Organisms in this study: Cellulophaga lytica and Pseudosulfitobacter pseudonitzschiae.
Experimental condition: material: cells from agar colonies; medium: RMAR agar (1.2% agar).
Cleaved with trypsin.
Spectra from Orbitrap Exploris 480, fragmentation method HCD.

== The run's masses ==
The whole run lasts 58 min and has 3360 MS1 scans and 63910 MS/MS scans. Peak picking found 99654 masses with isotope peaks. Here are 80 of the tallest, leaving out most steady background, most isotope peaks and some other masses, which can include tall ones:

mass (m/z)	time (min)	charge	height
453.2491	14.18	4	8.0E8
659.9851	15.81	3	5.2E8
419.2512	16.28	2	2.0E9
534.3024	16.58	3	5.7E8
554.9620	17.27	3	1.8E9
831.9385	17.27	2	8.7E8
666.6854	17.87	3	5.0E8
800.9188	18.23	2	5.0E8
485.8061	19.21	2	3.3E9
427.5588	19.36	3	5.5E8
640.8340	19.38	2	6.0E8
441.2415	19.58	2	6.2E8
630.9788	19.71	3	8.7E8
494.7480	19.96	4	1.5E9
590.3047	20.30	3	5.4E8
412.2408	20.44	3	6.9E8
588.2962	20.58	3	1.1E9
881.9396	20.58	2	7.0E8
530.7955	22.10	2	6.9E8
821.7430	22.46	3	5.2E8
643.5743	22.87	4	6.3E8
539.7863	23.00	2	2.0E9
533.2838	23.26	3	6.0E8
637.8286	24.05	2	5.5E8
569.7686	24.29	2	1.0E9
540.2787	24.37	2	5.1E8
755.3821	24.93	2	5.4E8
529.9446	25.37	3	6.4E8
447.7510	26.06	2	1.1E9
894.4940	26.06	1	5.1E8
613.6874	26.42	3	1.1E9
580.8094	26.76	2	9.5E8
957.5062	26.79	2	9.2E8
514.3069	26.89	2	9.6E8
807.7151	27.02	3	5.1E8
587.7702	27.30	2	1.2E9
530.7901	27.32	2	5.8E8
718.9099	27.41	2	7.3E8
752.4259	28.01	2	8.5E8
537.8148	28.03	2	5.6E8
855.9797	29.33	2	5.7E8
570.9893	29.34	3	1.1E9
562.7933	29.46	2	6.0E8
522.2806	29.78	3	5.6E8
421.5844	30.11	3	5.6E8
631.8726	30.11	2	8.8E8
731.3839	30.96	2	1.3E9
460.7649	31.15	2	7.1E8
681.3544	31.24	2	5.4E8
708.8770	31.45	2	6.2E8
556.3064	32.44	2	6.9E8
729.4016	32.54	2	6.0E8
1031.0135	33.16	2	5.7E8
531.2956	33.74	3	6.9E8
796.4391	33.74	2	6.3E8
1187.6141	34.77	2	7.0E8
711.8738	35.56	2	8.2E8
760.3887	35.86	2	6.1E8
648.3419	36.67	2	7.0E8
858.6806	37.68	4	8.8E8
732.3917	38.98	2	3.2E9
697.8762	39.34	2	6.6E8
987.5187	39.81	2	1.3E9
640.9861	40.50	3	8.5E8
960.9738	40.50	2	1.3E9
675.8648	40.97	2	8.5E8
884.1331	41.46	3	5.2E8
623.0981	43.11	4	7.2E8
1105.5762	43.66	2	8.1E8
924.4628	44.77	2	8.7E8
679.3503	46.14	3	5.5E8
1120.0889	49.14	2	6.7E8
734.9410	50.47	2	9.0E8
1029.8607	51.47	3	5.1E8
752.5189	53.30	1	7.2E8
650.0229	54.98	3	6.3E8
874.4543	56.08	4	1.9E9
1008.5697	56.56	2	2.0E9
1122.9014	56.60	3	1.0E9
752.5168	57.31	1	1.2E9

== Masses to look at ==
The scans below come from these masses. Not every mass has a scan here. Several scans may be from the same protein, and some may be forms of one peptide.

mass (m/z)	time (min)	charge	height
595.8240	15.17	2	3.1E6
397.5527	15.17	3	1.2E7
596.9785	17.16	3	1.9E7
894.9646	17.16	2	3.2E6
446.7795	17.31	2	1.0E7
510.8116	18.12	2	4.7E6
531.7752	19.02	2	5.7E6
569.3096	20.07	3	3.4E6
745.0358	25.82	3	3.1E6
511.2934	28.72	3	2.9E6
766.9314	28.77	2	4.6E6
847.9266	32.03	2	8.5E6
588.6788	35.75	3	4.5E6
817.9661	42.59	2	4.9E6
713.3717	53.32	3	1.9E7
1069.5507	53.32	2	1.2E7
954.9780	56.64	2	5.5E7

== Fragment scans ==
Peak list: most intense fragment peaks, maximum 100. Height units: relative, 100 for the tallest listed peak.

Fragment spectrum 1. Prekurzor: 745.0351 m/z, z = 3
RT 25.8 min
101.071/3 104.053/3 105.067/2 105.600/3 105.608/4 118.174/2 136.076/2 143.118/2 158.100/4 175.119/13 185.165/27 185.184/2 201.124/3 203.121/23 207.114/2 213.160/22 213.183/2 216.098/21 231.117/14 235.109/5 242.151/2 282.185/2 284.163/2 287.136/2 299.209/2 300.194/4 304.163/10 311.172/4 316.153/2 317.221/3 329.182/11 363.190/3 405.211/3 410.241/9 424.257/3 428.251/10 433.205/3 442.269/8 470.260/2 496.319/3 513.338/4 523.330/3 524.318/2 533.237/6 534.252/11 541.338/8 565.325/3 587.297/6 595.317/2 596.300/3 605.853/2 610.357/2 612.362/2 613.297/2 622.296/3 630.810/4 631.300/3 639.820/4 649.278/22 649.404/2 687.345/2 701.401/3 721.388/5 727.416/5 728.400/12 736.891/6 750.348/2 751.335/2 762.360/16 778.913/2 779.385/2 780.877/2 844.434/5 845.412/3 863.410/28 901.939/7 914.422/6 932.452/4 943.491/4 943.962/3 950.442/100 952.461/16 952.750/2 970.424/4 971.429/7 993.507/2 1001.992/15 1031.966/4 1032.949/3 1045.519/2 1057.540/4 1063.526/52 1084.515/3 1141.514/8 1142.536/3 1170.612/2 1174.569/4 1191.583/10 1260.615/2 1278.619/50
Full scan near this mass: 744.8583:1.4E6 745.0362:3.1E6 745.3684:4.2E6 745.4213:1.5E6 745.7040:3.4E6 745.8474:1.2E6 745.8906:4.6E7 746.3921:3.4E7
Annotation: y3+ +SEK (363.19) | y8+ (943.49) | y9+ +N (1057.54) | y10+ +L (1170.61) | y13++ +GTL (721.39) | y14++ +D (778.91) | y15++ +M (844.43) | y16++ +D (901.94) | y17++ +T (952.46) | y18++ +V (1001.99) | b2+ +MV (231.12) | y17-NH3++ (943.96) | a2+ (203.12) | imm(M) (104.05)
ID: MVVTDMDGTLLNSKHEVSEK (confidence 90%)
Protein: Cof-like hydrolase (Celly_2401, F0RH14)
Further peaks fit a co-eluting peptide: VLSQLSTIDTEER [z=2] - y1+ (175.12) | b2+ (213.16) | b3+ (300.19) | y2+ (304.16) | b4+ (428.25) | y3+ (433.21) | y4+ (534.25) | b5+ (541.34) | y5+ (649.28) | y7+ (863.41) | y8+ (950.44) | y11+ (1278.62)

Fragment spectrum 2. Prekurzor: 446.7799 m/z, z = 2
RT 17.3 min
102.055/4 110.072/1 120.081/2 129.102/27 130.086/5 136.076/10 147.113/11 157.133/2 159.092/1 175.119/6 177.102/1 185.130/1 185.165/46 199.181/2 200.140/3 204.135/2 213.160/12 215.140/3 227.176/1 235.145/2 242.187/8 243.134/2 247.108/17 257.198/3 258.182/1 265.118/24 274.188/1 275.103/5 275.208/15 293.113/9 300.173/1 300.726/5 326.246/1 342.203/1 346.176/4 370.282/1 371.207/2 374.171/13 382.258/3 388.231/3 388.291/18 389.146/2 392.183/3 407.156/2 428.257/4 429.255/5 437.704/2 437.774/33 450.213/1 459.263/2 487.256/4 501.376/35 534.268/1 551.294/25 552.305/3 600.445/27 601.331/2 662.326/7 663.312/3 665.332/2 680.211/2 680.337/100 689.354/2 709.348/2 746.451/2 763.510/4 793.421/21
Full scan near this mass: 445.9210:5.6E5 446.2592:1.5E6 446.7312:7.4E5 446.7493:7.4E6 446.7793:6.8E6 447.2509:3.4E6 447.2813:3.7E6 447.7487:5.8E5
Annotation: y1+ +K (147.11) | y2+ +K (275.21) | y3+ +L (388.29) | y4+ +L (501.38) | y5+ +V (600.45) | y5++ (300.73) | y6+ +Y (763.51) | y6++ (382.26) | b2+ +EY (293.11) | b3+ +V (392.18) | b6+ +LLK (746.45) | y1-H2O+ (129.10) | y1-NH3+ (130.09) | y2-H2O+ (257.20) | y2-NH3+ (258.18) | y3-H2O+ (370.28) | b2-H2O+ (275.10) | b3-H2O+ (374.17) | b4-H2O+ (487.26) | a1+ (102.06) | a2+ (265.12) | prec-H2O++ (437.77) | internal VLL (326.25) | imm(Y) (136.08)
ID: EYVLLKK (confidence 99%)
Protein: GreA/GreB family elongation factor (Celly_1162, F0RFP2)

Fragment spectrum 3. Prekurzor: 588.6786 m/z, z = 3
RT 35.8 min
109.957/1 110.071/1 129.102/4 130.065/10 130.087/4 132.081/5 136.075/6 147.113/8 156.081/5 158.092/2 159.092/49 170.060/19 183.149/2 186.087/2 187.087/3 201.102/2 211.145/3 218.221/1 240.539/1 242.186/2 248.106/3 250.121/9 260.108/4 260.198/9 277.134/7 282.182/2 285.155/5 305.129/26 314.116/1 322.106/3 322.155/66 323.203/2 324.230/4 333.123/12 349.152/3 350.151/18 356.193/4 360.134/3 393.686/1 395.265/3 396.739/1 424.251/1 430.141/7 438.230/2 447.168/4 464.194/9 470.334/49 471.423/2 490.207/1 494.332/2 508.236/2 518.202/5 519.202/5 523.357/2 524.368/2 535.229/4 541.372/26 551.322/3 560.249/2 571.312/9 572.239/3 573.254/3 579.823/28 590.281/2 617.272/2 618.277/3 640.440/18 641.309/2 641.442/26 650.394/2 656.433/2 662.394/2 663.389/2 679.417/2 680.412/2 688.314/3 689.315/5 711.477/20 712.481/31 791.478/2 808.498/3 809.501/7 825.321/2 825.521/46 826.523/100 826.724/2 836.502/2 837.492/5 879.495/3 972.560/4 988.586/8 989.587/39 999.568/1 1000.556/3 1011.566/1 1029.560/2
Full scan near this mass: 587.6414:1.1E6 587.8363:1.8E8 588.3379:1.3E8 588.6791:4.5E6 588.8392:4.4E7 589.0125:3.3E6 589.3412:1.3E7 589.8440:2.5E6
Annotation: y1+ +K (147.11) | y4+ +GYA (438.23) | y5+ +I (551.32) | y6+ +V (650.39) | y9+ +GTA (879.50) | b2+ +KL (242.19) | b6+ (656.43) | b13++ (663.39) | y1-H2O+ (129.10) | y1-NH3+ (130.09) | imm(Y) (136.08)
ID: KLSILTPMGTAVIGYAK with an M+1 precursor (confidence 30%)
Protein: GreA/GreB family elongation factor (Celly_1162, F0RFP2), if the peptide is right

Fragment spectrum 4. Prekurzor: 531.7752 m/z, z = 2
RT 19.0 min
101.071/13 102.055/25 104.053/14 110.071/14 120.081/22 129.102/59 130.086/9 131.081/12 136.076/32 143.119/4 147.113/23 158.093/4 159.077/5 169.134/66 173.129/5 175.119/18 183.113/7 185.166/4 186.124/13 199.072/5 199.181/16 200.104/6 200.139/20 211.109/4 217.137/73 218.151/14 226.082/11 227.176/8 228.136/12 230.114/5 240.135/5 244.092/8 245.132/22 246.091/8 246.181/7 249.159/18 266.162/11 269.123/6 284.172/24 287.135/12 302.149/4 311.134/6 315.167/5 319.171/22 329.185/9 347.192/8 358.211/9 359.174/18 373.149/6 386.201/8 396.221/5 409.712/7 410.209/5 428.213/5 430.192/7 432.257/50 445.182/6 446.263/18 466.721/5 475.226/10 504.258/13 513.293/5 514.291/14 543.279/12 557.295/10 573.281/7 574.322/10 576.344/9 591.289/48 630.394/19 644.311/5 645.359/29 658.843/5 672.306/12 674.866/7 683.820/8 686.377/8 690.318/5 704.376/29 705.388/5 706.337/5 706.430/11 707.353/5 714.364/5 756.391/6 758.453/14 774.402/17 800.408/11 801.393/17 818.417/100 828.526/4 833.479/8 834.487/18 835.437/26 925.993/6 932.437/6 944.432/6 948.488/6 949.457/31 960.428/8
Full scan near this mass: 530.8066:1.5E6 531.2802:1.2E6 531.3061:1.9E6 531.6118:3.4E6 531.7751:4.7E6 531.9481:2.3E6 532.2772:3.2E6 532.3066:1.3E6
Annotation: y1+ +K (147.11) | y2+ +H (284.17) | y4+ +GY (504.26) | y5+ +S (591.29) | y6+ +L (704.38) | y7+ +N (818.42) | y7++ (409.71) | y8+ +M (949.46) | b2+ +LM (245.13) | b3+ +N (359.17) | y1-H2O+ (129.10) | y1-NH3+ (130.09) | y2-H2O+ (266.16) | y5-H2O+ (573.28) | y7-H2O+ (800.41) | y7-NH3+ (801.39) | y8-NH3+ (932.44) | y8-NH3++ (466.72) | a2+ (217.14) | internal NLS (315.17) | internal SGYH (445.18) | imm(M) (104.05) | imm(H) (110.07) | imm(Y) (136.08)
ID: LMNLSGYHK (confidence 99%)
Protein: GreA/GreB family elongation factor (Celly_1162, F0RFP2)
Further peaks fit a co-eluting peptide: ENFEEGKQVVISGR [z=3] - y1+ (175.12) | b2+ (244.09) | y3+ (319.17) | y4+ (432.26) | y6+ (630.39) | y7+ (758.45)

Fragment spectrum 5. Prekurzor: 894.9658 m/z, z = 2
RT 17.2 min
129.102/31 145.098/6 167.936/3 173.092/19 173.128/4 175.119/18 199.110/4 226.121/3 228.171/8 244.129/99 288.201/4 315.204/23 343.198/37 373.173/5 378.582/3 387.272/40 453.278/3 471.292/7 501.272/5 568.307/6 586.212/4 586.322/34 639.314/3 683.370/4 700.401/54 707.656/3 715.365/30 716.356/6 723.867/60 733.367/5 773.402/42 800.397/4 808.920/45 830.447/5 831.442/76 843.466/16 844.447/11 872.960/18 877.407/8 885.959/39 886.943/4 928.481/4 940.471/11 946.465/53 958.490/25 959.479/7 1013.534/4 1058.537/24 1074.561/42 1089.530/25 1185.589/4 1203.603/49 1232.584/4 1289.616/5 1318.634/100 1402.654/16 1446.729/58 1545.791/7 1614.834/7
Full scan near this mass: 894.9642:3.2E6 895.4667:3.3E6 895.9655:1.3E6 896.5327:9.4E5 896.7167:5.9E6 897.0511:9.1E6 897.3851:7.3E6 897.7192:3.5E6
Annotation: y1+ +R (175.12) | y2+ +I (288.20) | y3+ +V (387.27) | y6+ +PTD (700.40) | y7+ +M (831.44) | y8+ +D (946.47) | y9+ +K (1074.56) | y10+ +E (1203.60) | y11+ +D (1318.63) | y12+ +K (1446.73) | y12++ (723.87) | y13+ +V (1545.79) | y13++ (773.40) | y14++ +A (808.92) | y15++ +A (844.45) | b2+ +TA (173.09) | b3+ +A (244.13) | b4+ +V (343.20) | b5+ +K (471.29) | b6+ +D (586.32) | b7+ +E (715.37) | b8+ +K (843.47) | b9+ +D (958.49) | b10+ +M (1089.53) | b13+ +PTD (1402.65) | y6-NH3+ (683.37) | y10-H2O+ (1185.59) | y14-NH3++ (800.40) | b3-H2O+ (226.12) | b5-H2O+ (453.28) | b6-H2O+ (568.31) | b9-H2O+ (940.47) | a2+ (145.10) | a4+ (315.20) | prec-H2O++ (885.96) | internal PT (199.11) | internal VK (228.17) | internal KDE (373.17)
ID: TAAVKDEKDMPTDVIR (confidence 99%)
Protein: GreA/GreB family elongation factor (Celly_1162, F0RFP2)

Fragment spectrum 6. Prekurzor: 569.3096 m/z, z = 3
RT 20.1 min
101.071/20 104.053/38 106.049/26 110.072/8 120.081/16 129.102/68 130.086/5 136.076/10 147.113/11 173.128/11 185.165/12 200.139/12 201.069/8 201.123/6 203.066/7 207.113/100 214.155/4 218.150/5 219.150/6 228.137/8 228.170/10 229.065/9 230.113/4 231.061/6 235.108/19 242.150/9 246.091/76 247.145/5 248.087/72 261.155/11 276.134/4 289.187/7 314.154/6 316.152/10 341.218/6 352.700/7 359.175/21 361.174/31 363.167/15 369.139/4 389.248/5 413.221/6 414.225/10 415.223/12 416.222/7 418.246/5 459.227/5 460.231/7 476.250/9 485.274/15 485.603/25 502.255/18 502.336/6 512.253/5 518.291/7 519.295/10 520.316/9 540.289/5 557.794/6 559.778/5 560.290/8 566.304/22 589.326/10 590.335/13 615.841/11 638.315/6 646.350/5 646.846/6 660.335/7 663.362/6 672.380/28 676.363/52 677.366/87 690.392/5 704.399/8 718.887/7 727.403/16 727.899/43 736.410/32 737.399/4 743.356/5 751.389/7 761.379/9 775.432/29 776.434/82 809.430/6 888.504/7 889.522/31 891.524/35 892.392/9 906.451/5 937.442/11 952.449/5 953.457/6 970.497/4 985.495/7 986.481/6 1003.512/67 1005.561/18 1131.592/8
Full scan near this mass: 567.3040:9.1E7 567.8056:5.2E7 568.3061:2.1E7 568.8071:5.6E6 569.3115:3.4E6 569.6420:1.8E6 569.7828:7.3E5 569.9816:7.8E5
Annotation: y1+ +K (147.11) | y2+ +N (261.16) | y3+ +K (389.25) | y4+ +L (502.34) | y6+ +SD (704.40) | y6++ (352.70) | y8+ +SD (906.45) | y9+ +P (1003.51) | y9++ (502.26) | y10+ +K (1131.59) | y10++ (566.30) | y11++ +V (615.84) | y12++ +L (672.38) | y13++ +Q (736.41) | b2+ +SF (235.11) | b3+ +Q (363.17) | b4+ +L (476.25) | y1-H2O+ (129.10) | y1-NH3+ (130.09) | y9-NH3+ (986.48) | y10-NH3++ (557.79) | y13-H2O++ (727.40) | y13-NH3++ (727.90) | b4-NH3+ (459.23) | b9-NH3+ (985.50) | a2+ (207.11) | internal SDL (316.15) | internal QLV (341.22) | imm(Q) (101.07) | imm(F) (120.08)
ID: SFQLVKPSDSDLKNK (confidence 99%)
Protein: GreA/GreB family elongation factor (Celly_1162, F0RFP2)

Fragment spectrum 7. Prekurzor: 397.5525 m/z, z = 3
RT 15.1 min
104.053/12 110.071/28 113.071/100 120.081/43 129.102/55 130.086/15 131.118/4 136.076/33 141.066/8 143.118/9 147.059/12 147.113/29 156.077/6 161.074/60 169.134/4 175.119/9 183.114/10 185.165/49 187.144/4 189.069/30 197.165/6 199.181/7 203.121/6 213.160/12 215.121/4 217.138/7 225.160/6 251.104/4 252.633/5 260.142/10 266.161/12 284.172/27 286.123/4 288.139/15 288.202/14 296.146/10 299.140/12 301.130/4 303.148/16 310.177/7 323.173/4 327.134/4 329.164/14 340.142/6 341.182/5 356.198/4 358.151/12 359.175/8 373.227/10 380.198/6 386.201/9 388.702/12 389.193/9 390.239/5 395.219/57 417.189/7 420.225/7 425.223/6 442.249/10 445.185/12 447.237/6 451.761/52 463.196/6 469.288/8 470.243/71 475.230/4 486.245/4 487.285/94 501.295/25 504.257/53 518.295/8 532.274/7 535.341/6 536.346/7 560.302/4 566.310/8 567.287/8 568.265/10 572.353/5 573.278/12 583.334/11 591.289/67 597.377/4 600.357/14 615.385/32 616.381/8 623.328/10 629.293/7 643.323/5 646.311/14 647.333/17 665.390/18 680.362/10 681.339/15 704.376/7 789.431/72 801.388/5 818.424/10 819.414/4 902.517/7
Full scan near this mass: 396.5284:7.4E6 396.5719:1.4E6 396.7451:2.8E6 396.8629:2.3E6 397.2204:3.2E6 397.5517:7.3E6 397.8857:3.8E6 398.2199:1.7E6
Compared with scan 4, the neutral mass is about 128.10 Da heavier. Shared peaks include that scan's y1+, y2+, y4+, y5+, y6+ and y7+. Shifted by that mass: scan 4's b2+ to 373.23 (b3+ here).
Annotation: y1+ +K (147.11) | y2+ +H (284.17) | y3+ +Y (447.24) | y4+ +G (504.26) | y4++ (252.63) | y5+ +S (591.29) | y5++ (296.15) | y6+ +L (704.38) | y7+ +N (818.42) | y8++ +M (475.23) | b3+ +KLM (373.23) | b5+ +NL (600.36) | y1-H2O+ (129.10) | y1-NH3+ (130.09) | y2-H2O+ (266.16) | y4-H2O+ (486.25) | y5-H2O+ (573.28) | y7-NH3+ (801.39) | b2-NH3+ (225.16) | b3-NH3+ (356.20) | b4-NH3+ (470.24) | b5-NH3+ (583.33) | internal GYH (358.15) | internal LMN (359.18) | internal SGYH (445.19) | imm(M) (104.05) | imm(H) (110.07) | imm(Y) (136.08)
ID: KLMNLSGYHK (confidence 99%)
Protein: GreA/GreB family elongation factor (Celly_1162, F0RFP2)

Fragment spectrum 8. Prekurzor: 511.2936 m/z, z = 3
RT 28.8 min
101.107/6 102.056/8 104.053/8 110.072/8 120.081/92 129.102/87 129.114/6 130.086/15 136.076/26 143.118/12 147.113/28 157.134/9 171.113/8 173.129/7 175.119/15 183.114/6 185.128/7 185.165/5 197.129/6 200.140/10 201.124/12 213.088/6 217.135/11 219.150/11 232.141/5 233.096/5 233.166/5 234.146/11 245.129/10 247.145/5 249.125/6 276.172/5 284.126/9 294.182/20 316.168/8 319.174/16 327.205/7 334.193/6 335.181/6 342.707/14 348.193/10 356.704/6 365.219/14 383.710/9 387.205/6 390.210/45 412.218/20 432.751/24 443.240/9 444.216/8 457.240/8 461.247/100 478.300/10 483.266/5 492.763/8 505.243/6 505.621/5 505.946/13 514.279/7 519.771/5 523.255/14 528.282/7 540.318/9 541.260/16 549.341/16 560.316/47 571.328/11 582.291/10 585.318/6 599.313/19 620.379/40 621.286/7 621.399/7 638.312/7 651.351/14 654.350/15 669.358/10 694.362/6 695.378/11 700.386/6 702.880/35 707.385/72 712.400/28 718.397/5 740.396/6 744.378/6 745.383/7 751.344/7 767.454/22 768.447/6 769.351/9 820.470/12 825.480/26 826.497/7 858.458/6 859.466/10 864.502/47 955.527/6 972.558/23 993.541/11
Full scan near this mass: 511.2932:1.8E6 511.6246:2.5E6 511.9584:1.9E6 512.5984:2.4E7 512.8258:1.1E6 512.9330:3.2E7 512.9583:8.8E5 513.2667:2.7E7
Annotation: y1+ +R (175.12) | y2+ +G (232.14) | y3+ +S (319.17) | y4+ +A (390.21) | y5+ +A (461.25) | y6+ +V (560.32) | y7+ +F (707.39) | y8+ +L (820.47) | b5+ (599.31) | b6+ +I (712.40) | b6++ (356.70) | b7+ +L (825.48) | b8+ +F (972.56) | y5-H2O+ (443.24) | y5-NH3+ (444.22) | b5-NH3+ (582.29) | b6-NH3+ (695.38) | b6-NH3++ (348.19) | b8-NH3+ (955.53) | prec-NH3+++ (505.62) | imm(K) (101.11) | imm(E) (102.06) | imm(F) (120.08) | imm(R) (129.11)
ID: LKENNILFVAASGR (confidence 98%)
Protein: Cof-like hydrolase (Celly_2401, F0RH14)
Further peaks fit a co-eluting peptide: KPDAKEPFAALAFK [z=3] - y1+ (147.11) | y2+ (294.18) | y3+ (365.22) | b4+ (412.22) | y4+ (478.30) | b5+ (540.32) | y5+ (549.34) | y6+ (620.38) | b6+ (669.36) | y8+ (864.50) | y9+ (993.54)

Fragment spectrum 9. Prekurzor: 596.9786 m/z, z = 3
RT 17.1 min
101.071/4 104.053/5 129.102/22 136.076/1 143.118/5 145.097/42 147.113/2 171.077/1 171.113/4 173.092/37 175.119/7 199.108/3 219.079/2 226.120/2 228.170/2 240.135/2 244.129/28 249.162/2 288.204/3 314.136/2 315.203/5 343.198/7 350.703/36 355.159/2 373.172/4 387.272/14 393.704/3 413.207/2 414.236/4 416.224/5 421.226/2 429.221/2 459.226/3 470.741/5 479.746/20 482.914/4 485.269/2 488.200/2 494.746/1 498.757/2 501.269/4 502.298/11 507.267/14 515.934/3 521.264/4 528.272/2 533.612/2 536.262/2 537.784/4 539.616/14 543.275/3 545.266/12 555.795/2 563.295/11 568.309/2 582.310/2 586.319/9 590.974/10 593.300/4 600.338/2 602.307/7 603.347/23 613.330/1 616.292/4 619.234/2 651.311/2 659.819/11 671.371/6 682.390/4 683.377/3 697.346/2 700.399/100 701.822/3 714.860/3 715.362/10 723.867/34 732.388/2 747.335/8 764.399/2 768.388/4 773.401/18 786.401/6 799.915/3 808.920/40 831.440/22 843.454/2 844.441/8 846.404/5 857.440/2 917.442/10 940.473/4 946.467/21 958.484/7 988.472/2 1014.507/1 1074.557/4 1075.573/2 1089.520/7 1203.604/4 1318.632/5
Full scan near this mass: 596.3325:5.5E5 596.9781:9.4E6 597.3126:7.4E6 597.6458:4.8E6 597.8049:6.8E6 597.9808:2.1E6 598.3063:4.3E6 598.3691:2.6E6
The same neutral mass as scan 5, in a different charge state and at about the same time. Recurring here: that scan's y8+, y9+, y10+, y11+, y12++, y13++, y14++ and y15++.
Annotation: y1+ +R (175.12) | y2+ +I (288.20) | y3+ +V (387.27) | y4+ +D (502.30) | y5+ +T (603.35) | y6+ +P (700.40) | y6++ (350.70) | y7+ +M (831.44) | y7++ (416.22) | y8+ +D (946.47) | y9+ +K (1074.56) | y9++ (537.78) | y10+ +E (1203.60) | y10++ (602.31) | y11+ +D (1318.63) | y11++ (659.82) | y12++ +K (723.87) | y13++ +V (773.40) | y13+++ (515.93) | y14++ +A (808.92) | y14+++ (539.62) | y15++ +A (844.44) | y15+++ (563.30) | b2+ +TA (173.09) | b3+ +A (244.13) | b4+ +V (343.20) | b6+ +KD (586.32) | b7+ +E (715.36) | b8+ +K (843.45) | b9+ +D (958.48) | b9++ (479.75) | b10+ +M (1089.52) | b10++ (545.27) | y4-NH3+ (485.27) | y6-H2O+ (682.39) | y6-NH3+ (683.38) | y10-H2O++ (593.30) | y11-NH3++ (651.31) | y12-H2O++ (714.86) | y13-H2O++ (764.40) | y14-H2O++ (799.92) | b3-H2O+ (226.12) | b6-H2O+ (568.31) | b7-H2O+ (697.35) | b9-H2O+ (940.47) | b9-H2O++ (470.74) | b10-H2O++ (536.26) | a2+ (145.10) | a4+ (315.20) | prec-H2O+++ (590.97) | internal AV-CO (143.12) | internal AV (171.11) | internal PT (199.11) | internal VK (228.17) | internal PTD (314.14) | internal KDE-H2O (355.16) | internal KDE (373.17) | internal AVKD (414.24) | internal DEKD (488.20) | internal KDEK (501.27) | imm(M) (104.05)
ID: TAAVKDEKDMPTDVIR (confidence 99%)
Protein: GreA/GreB family elongation factor (Celly_1162, F0RFP2)

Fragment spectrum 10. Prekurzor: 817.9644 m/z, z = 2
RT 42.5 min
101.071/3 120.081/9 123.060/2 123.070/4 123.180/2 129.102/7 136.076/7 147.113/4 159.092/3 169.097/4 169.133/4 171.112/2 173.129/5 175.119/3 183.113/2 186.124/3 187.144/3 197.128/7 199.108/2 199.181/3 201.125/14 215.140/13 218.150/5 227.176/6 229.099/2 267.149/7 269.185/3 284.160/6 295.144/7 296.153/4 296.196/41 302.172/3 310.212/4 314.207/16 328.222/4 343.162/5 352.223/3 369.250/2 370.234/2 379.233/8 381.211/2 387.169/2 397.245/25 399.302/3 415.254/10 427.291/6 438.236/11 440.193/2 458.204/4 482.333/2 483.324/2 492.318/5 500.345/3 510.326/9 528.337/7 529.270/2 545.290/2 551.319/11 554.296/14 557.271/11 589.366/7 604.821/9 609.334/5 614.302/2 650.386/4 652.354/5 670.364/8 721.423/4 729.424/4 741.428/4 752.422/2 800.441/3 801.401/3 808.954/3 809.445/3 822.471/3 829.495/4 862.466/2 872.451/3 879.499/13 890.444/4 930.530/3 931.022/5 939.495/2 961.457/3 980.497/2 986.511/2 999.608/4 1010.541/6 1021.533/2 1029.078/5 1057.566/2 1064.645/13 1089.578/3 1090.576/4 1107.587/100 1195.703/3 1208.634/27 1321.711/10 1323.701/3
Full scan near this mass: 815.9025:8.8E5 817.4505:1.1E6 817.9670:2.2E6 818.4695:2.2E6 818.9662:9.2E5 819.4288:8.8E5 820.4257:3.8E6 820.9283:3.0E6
Annotation: y1+ +K (147.11) | y2+ +A (218.15) | y3+ +Y (381.21) | y4+ +G (438.24) | y5+ +I (551.32) | y6+ +V (650.39) | y7+ +A (721.42) | y8+ +T (822.47) | y9+ +G (879.50) | y10+ +M (1010.54) | y11+ +P (1107.59) | y11++ (554.30) | y12+ +T (1208.63) | y12++ (604.82) | y13+ +L (1321.71) | b2+ +LS (201.13) | b3+ +I (314.21) | b4+ +L (427.29) | b5+ +T (528.34) | y1-H2O+ (129.10) | y9-NH3+ (862.47) | y11-H2O+ (1089.58) | y11-H2O++ (545.29) | y13-H2O++ (652.35) | y15-H2O++ (752.42) | b2-H2O+ (183.11) | b3-H2O+ (296.20) | b5-H2O+ (510.33) | a2+ (173.13) | a5+ (500.35) | prec-H2O++ (808.95) | prec-NH3++ (809.45) | internal AV (171.11) | internal LT-CO (187.14) | internal LT-H2O (197.13) | internal TP (199.11) | internal IL-CO (199.18) | internal LT (215.14) | internal IL (227.18) | internal PM (229.10) | internal ILT-H2O (310.21) | internal ILT (328.22) | internal TPMG (387.17) | internal SILT (415.25) | internal PMGTA (458.20) | internal PMGTAV (557.27) | imm(Y) (136.08) | y11-H2O+ iso1 (1090.58)
ID: LSILTPMGTAVIGYAK (confidence 99%)
Protein: GreA/GreB family elongation factor (Celly_1162, F0RFP2)

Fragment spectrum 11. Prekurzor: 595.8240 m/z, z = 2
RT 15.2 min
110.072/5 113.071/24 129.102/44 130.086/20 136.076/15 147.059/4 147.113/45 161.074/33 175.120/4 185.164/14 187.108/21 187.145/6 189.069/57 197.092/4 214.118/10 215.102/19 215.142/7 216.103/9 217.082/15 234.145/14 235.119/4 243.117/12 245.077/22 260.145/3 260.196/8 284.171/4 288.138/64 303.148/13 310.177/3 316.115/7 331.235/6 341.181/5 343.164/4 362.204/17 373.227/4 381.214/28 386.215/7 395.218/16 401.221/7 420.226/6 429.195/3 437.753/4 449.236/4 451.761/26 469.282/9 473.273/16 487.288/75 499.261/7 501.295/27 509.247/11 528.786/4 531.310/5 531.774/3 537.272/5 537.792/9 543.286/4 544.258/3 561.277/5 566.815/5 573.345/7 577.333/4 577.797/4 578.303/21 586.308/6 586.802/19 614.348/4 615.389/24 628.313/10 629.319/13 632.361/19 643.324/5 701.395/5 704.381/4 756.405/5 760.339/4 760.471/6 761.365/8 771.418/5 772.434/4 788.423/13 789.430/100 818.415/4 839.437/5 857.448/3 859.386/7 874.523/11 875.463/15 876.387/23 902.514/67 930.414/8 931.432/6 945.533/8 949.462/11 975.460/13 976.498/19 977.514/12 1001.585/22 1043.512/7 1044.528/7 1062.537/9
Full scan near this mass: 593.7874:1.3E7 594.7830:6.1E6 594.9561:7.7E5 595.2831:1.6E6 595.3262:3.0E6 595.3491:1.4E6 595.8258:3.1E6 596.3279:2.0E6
Same neutral mass as scan 7, at another charge and at about the same time. Recurring here: scan 7's b3+, y1+, y2+, y6+ and y7+.
Annotation: y1+ +K (147.11) | y2+ +H (284.17) | y6+ (704.38) | y7+ +N (818.42) | y8+ +M (949.46) | y9+ +L (1062.54) | y9++ (531.77) | b3+ +KLM (373.23) | b9+ (1044.53) | y1-H2O+ (129.10) | y1-NH3+ (130.09) | imm(H) (110.07) | imm(Y) (136.08)
ID: KLMNLSGYHK (confidence 90%)
Protein: GreA/GreB family elongation factor (Celly_1162, F0RFP2)

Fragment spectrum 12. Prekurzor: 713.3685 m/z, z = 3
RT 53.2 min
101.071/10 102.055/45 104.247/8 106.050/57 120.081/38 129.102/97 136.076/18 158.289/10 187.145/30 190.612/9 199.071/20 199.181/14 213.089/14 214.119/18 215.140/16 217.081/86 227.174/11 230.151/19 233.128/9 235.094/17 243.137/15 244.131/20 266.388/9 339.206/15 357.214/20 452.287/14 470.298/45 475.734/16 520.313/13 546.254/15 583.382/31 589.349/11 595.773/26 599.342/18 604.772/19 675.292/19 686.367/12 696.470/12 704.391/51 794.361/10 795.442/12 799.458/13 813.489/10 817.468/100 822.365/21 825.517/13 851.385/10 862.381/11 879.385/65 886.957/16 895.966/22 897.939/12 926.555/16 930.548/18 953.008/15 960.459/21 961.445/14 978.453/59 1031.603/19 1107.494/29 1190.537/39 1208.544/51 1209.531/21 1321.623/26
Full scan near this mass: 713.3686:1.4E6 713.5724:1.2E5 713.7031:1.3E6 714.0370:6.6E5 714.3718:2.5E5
Annotation: y1+ +S (106.05) | y2+ +E (235.09) | y5+ +KLL (589.35) | y6+ +D (704.39) | y7+ +L (817.47) | y8+ +I (930.55) | y9+ +T (1031.60) | b2+ +TK (230.15) | b5+ +SND (546.25) | b6+ +E (675.29) | b7+ +F (822.37) | b8+ +G (879.39) | b9+ +V (978.45) | b10+ +E (1107.49) | b11+ +T (1208.54) | b11++ (604.77) | b12+ +I (1321.62) | b16++ (895.97) | y2-H2O+ (217.08) | y6-H2O+ (686.37) | y7-H2O+ (799.46) | b9-H2O+ (960.46) | b9-NH3+ (961.45) | b11-H2O+ (1190.54) | b11-H2O++ (595.77) | b16-H2O++ (886.96) | a8+ (851.39) | internal TI-CO (187.15) | internal IL-CO (199.18) | internal TI (215.14) | internal IL (227.17) | internal DK (244.13) | internal LDK (357.21) | internal ILDK (470.30) | imm(E) (102.06) | imm(F) (120.08)
ID: TKSNDEFGVETILDKLLES (confidence 99%)
Protein: Cof-like hydrolase (Celly_2401, F0RH14)

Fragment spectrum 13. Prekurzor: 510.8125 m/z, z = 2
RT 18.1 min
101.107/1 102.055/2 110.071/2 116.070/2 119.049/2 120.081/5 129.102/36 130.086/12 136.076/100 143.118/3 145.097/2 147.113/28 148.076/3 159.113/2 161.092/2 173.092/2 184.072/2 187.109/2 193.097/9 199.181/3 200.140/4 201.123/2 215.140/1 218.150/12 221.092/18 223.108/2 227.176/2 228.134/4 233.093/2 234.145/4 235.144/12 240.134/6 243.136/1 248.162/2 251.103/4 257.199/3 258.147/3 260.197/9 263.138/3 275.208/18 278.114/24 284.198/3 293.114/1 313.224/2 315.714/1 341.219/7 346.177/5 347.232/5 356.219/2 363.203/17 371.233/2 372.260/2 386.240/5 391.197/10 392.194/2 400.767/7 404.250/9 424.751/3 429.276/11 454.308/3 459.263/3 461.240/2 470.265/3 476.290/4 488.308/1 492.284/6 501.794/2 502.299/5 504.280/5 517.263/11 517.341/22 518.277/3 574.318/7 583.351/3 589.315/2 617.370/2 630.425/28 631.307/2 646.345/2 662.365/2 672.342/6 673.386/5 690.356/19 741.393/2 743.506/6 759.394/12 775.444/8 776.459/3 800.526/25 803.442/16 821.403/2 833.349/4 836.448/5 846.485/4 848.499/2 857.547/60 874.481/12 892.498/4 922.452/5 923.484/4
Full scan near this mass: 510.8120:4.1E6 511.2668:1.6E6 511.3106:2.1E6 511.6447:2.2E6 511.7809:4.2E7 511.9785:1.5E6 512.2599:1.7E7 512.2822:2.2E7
Annotation: y1+ +K (147.11) | y2+ +K (275.21) | y3+ +E (404.25) | y4+ +I (517.34) | y5+ +I (630.43) | y5++ (315.71) | y6+ +L (743.51) | y6++ (372.26) | y7+ +G (800.53) | y7++ (400.77) | y8+ +G (857.55) | y8++ (429.28) | b2+ +YG (221.09) | b3+ +G (278.11) | b4+ +L (391.20) | b5+ +I (504.28) | b6+ +I (617.37) | y1-H2O+ (129.10) | y1-NH3+ (130.09) | y2-H2O+ (257.20) | y3-H2O+ (386.24) | a2+ (193.10) | a4+ (363.20) | a5+ (476.29) | prec-H2O++ (501.79) | prec-NH3++ (502.30) | internal LI-CO (199.18) | internal IE-CO (215.14) | internal LI (227.18) | internal GGL (228.13) | internal EK-H2O (240.13) | internal IE (243.14) | internal EK (258.15) | internal GLI (284.20) | internal GGLI (341.22) | internal IIE (356.22) | imm(K) (101.11) | imm(E) (102.06) | imm(Y) (136.08)
ID: YGGLIIEKK (confidence 90%)
Protein: GreA/GreB family elongation factor (Celly_1162, F0RFP2)
Further peaks fit a co-eluting peptide: VSYVIEQGK [z=2] - b2+ (187.11) | y5+ (574.32) | y6+ (673.39) | y7+ (836.45) | y8+ (923.48)

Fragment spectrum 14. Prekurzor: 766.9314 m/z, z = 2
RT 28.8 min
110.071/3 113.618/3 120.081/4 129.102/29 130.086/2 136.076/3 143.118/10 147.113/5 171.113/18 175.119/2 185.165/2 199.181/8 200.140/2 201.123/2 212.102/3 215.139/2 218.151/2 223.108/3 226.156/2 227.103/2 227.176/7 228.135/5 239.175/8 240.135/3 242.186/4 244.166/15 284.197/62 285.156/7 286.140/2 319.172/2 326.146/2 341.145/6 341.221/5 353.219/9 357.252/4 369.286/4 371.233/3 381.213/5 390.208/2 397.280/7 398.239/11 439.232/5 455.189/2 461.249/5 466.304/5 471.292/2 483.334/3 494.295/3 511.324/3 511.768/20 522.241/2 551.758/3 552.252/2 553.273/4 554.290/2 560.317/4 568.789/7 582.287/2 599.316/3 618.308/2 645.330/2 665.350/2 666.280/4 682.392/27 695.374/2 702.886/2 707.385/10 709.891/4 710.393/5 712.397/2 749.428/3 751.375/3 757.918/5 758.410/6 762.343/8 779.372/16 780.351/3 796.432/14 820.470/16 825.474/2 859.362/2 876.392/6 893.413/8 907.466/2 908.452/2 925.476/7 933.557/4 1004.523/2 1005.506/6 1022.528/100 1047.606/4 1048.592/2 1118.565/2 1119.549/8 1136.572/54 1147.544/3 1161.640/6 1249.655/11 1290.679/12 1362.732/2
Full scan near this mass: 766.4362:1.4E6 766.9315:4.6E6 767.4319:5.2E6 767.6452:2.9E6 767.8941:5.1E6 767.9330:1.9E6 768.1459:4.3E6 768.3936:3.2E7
Annotation: y1+ +R (175.12) | y3+ +SG (319.17) | y4+ +A (390.21) | y5+ +A (461.25) | y6+ +V (560.32) | y7+ +F (707.39) | y8+ +L (820.47) | y9+ +I (933.56) | y10+ +N (1047.61) | y11+ +N (1161.64) | y12+ +E (1290.68) | y13++ +K (709.89) | b2+ +LK (242.19) | b3+ +E (371.23) | b5+ +NN (599.32) | b6+ +I (712.40) | b7+ +L (825.47) | b3-H2O+ (353.22) | b5-NH3+ (582.29) | b6-NH3+ (695.37) | prec-NH3++ (757.92) | imm(F) (120.08) | y13++ iso1 (710.39)
ID: LKENNILFVAASGR with an M+1 precursor (confidence 90%)
Protein: Cof-like hydrolase (Celly_2401, F0RH14)

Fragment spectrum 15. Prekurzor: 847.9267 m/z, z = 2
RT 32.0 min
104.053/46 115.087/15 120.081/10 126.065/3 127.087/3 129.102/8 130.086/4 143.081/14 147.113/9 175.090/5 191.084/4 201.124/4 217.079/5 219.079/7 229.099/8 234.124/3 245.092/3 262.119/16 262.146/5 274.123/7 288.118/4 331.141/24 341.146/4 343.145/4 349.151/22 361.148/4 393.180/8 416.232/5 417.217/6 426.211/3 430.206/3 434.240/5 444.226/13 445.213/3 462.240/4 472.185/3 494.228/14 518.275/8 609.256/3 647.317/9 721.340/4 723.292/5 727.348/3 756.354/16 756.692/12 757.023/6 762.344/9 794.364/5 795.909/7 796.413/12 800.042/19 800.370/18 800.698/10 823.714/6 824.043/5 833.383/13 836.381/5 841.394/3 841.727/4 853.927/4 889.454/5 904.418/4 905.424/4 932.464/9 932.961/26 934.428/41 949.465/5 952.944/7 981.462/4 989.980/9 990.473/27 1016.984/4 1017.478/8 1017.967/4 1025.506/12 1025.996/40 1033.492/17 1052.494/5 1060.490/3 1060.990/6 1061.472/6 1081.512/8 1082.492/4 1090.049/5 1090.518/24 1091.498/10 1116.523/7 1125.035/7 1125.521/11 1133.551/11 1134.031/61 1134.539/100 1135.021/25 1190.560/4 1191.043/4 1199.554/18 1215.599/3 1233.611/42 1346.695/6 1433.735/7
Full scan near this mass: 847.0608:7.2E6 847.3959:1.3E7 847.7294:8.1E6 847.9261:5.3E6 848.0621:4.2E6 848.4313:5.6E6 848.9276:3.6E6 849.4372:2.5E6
Annotation: y1+ +K (147.11) | y4+ +GWQ (518.28) | y5+ +E (647.32) | y6+ +D (762.34) | y7+ +A (833.38) | y8+ +T (934.43) | y9+ +V (1033.49) | y10+ +T (1134.54) | y11+ +V (1233.61) | y12+ +I (1346.70) | y13+ +S (1433.74) | b2+ +FN (262.12) | b3+ +S (349.15) | b4+ +I (462.24) | y1-H2O+ (129.10) | y1-NH3+ (130.09) | y10-H2O+ (1116.52) | y11-H2O+ (1215.60) | b2-NH3+ (245.09) | b3-H2O+ (331.14) | b4-H2O+ (444.23) | b4-NH3+ (445.21) | a2+ (234.12) | a4+ (434.24) | internal TAD (288.12) | imm(F) (120.08)
ID: FNSIVTVTADEGWQK (confidence 99%)
Protein: GreA/GreB family elongation factor (Celly_1162, F0RFP2)
Further peaks fit a co-eluting peptide: AAMSEADSADKLREDILNDTMDK [z=3] - b2+ (143.08) | b3+ (274.12) | y3+ (393.18) | y4+ (494.23) | y5+ (609.26) | y7+ (836.38) | y8+ (949.47)

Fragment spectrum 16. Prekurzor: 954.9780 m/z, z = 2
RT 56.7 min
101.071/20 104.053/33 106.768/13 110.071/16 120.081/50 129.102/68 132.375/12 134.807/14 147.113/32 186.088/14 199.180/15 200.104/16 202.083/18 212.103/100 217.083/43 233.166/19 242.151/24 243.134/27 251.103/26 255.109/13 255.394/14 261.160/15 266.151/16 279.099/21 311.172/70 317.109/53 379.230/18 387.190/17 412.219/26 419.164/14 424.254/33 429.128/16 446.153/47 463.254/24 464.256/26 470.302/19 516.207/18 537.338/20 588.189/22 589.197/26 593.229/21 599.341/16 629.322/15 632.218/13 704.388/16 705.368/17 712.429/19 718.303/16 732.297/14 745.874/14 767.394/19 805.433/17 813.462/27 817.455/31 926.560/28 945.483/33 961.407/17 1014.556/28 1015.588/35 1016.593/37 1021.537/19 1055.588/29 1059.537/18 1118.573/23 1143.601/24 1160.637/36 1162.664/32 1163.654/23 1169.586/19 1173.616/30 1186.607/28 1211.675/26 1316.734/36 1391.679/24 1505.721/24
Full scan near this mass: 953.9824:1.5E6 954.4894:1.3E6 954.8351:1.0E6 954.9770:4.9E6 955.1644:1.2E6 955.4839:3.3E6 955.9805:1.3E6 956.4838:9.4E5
Compared with scan 12, this peptide measures about 229.14 Da lighter. Recurring here: that scan's y6+ and y7+. Shifted by that mass: that scan's b5+ to 317.11 (b3+ here), b6+ to 446.15 (b4+ here), b7+ to 593.23 (b5+ here).
Annotation: y6+ (704.39) | y7+ +L (817.46) | y10+ +ETI (1160.64) | y12+ +GV (1316.73) | b2+ +SN (202.08) | b3+ +D (317.11) | b4+ +E (446.15) | b5+ +F (593.23) | y2-H2O+ (217.08) | y9-NH3+ (1014.56) | y10-NH3+ (1143.60) | b4-NH3+ (429.13) | b7-NH3+ (732.30) | b9-H2O+ (961.41) | internal GVET (387.19) | internal ILDK (470.30) | imm(F) (120.08)
ID: SNDEFGVETILDKLLES (confidence 90%)
Protein: Cof-like hydrolase (Celly_2401, F0RH14)

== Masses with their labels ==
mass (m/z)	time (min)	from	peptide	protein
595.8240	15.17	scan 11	KLMNLSGYHK	GreA/GreB family elongation factor (F0RFP2)
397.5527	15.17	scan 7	KLMNLSGYHK	GreA/GreB family elongation factor (F0RFP2)
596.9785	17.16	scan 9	TAAVKDEKDMPTDVIR	GreA/GreB family elongation factor (F0RFP2)
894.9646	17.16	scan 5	TAAVKDEKDMPTDVIR	GreA/GreB family elongation factor (F0RFP2)
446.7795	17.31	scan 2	EYVLLKK	GreA/GreB family elongation factor (F0RFP2)
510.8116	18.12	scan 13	YGGLIIEKK	GreA/GreB family elongation factor (F0RFP2)
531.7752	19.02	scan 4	LMNLSGYHK	GreA/GreB family elongation factor (F0RFP2)
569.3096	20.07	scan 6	SFQLVKPSDSDLKNK	GreA/GreB family elongation factor (F0RFP2)
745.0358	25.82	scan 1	MVVTDMDGTLLNSKHEVSEK	Cof-like hydrolase (F0RH14)
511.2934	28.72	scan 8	LKENNILFVAASGR	Cof-like hydrolase (F0RH14)
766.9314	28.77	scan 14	LKENNILFVAASGR with an M+1 precursor	Cof-like hydrolase (F0RH14)
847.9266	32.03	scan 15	FNSIVTVTADEGWQK	GreA/GreB family elongation factor (F0RFP2)
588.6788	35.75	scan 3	KLSILTPMGTAVIGYAK with an M+1 precursor (only a guess)	GreA/GreB family elongation factor (F0RFP2), if the peptide is right
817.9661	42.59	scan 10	LSILTPMGTAVIGYAK	GreA/GreB family elongation factor (F0RFP2)
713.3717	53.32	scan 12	TKSNDEFGVETILDKLLES	Cof-like hydrolase (F0RH14)
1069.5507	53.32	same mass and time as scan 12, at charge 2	TKSNDEFGVETILDKLLES	Cof-like hydrolase (F0RH14)
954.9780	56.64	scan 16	SNDEFGVETILDKLLES	Cof-like hydrolase (F0RH14)

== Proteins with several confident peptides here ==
- Scans 1, 8, 12, 14 and 16: 4 peptides of Cof-like hydrolase (Celly_2401, F0RH14). These scans cover residues 8-27, 35-48 and 247-265 of its 265 residues.
- Scans 2, 4, 5, 6, 7, 9, 10, 11, 13 and 15: 8 peptides of GreA/GreB family elongation factor (Celly_1162, F0RFP2). These scans cover residues 3-27, 44-89 and 91-106 of its 139 residues. Scan 3 may belong here too.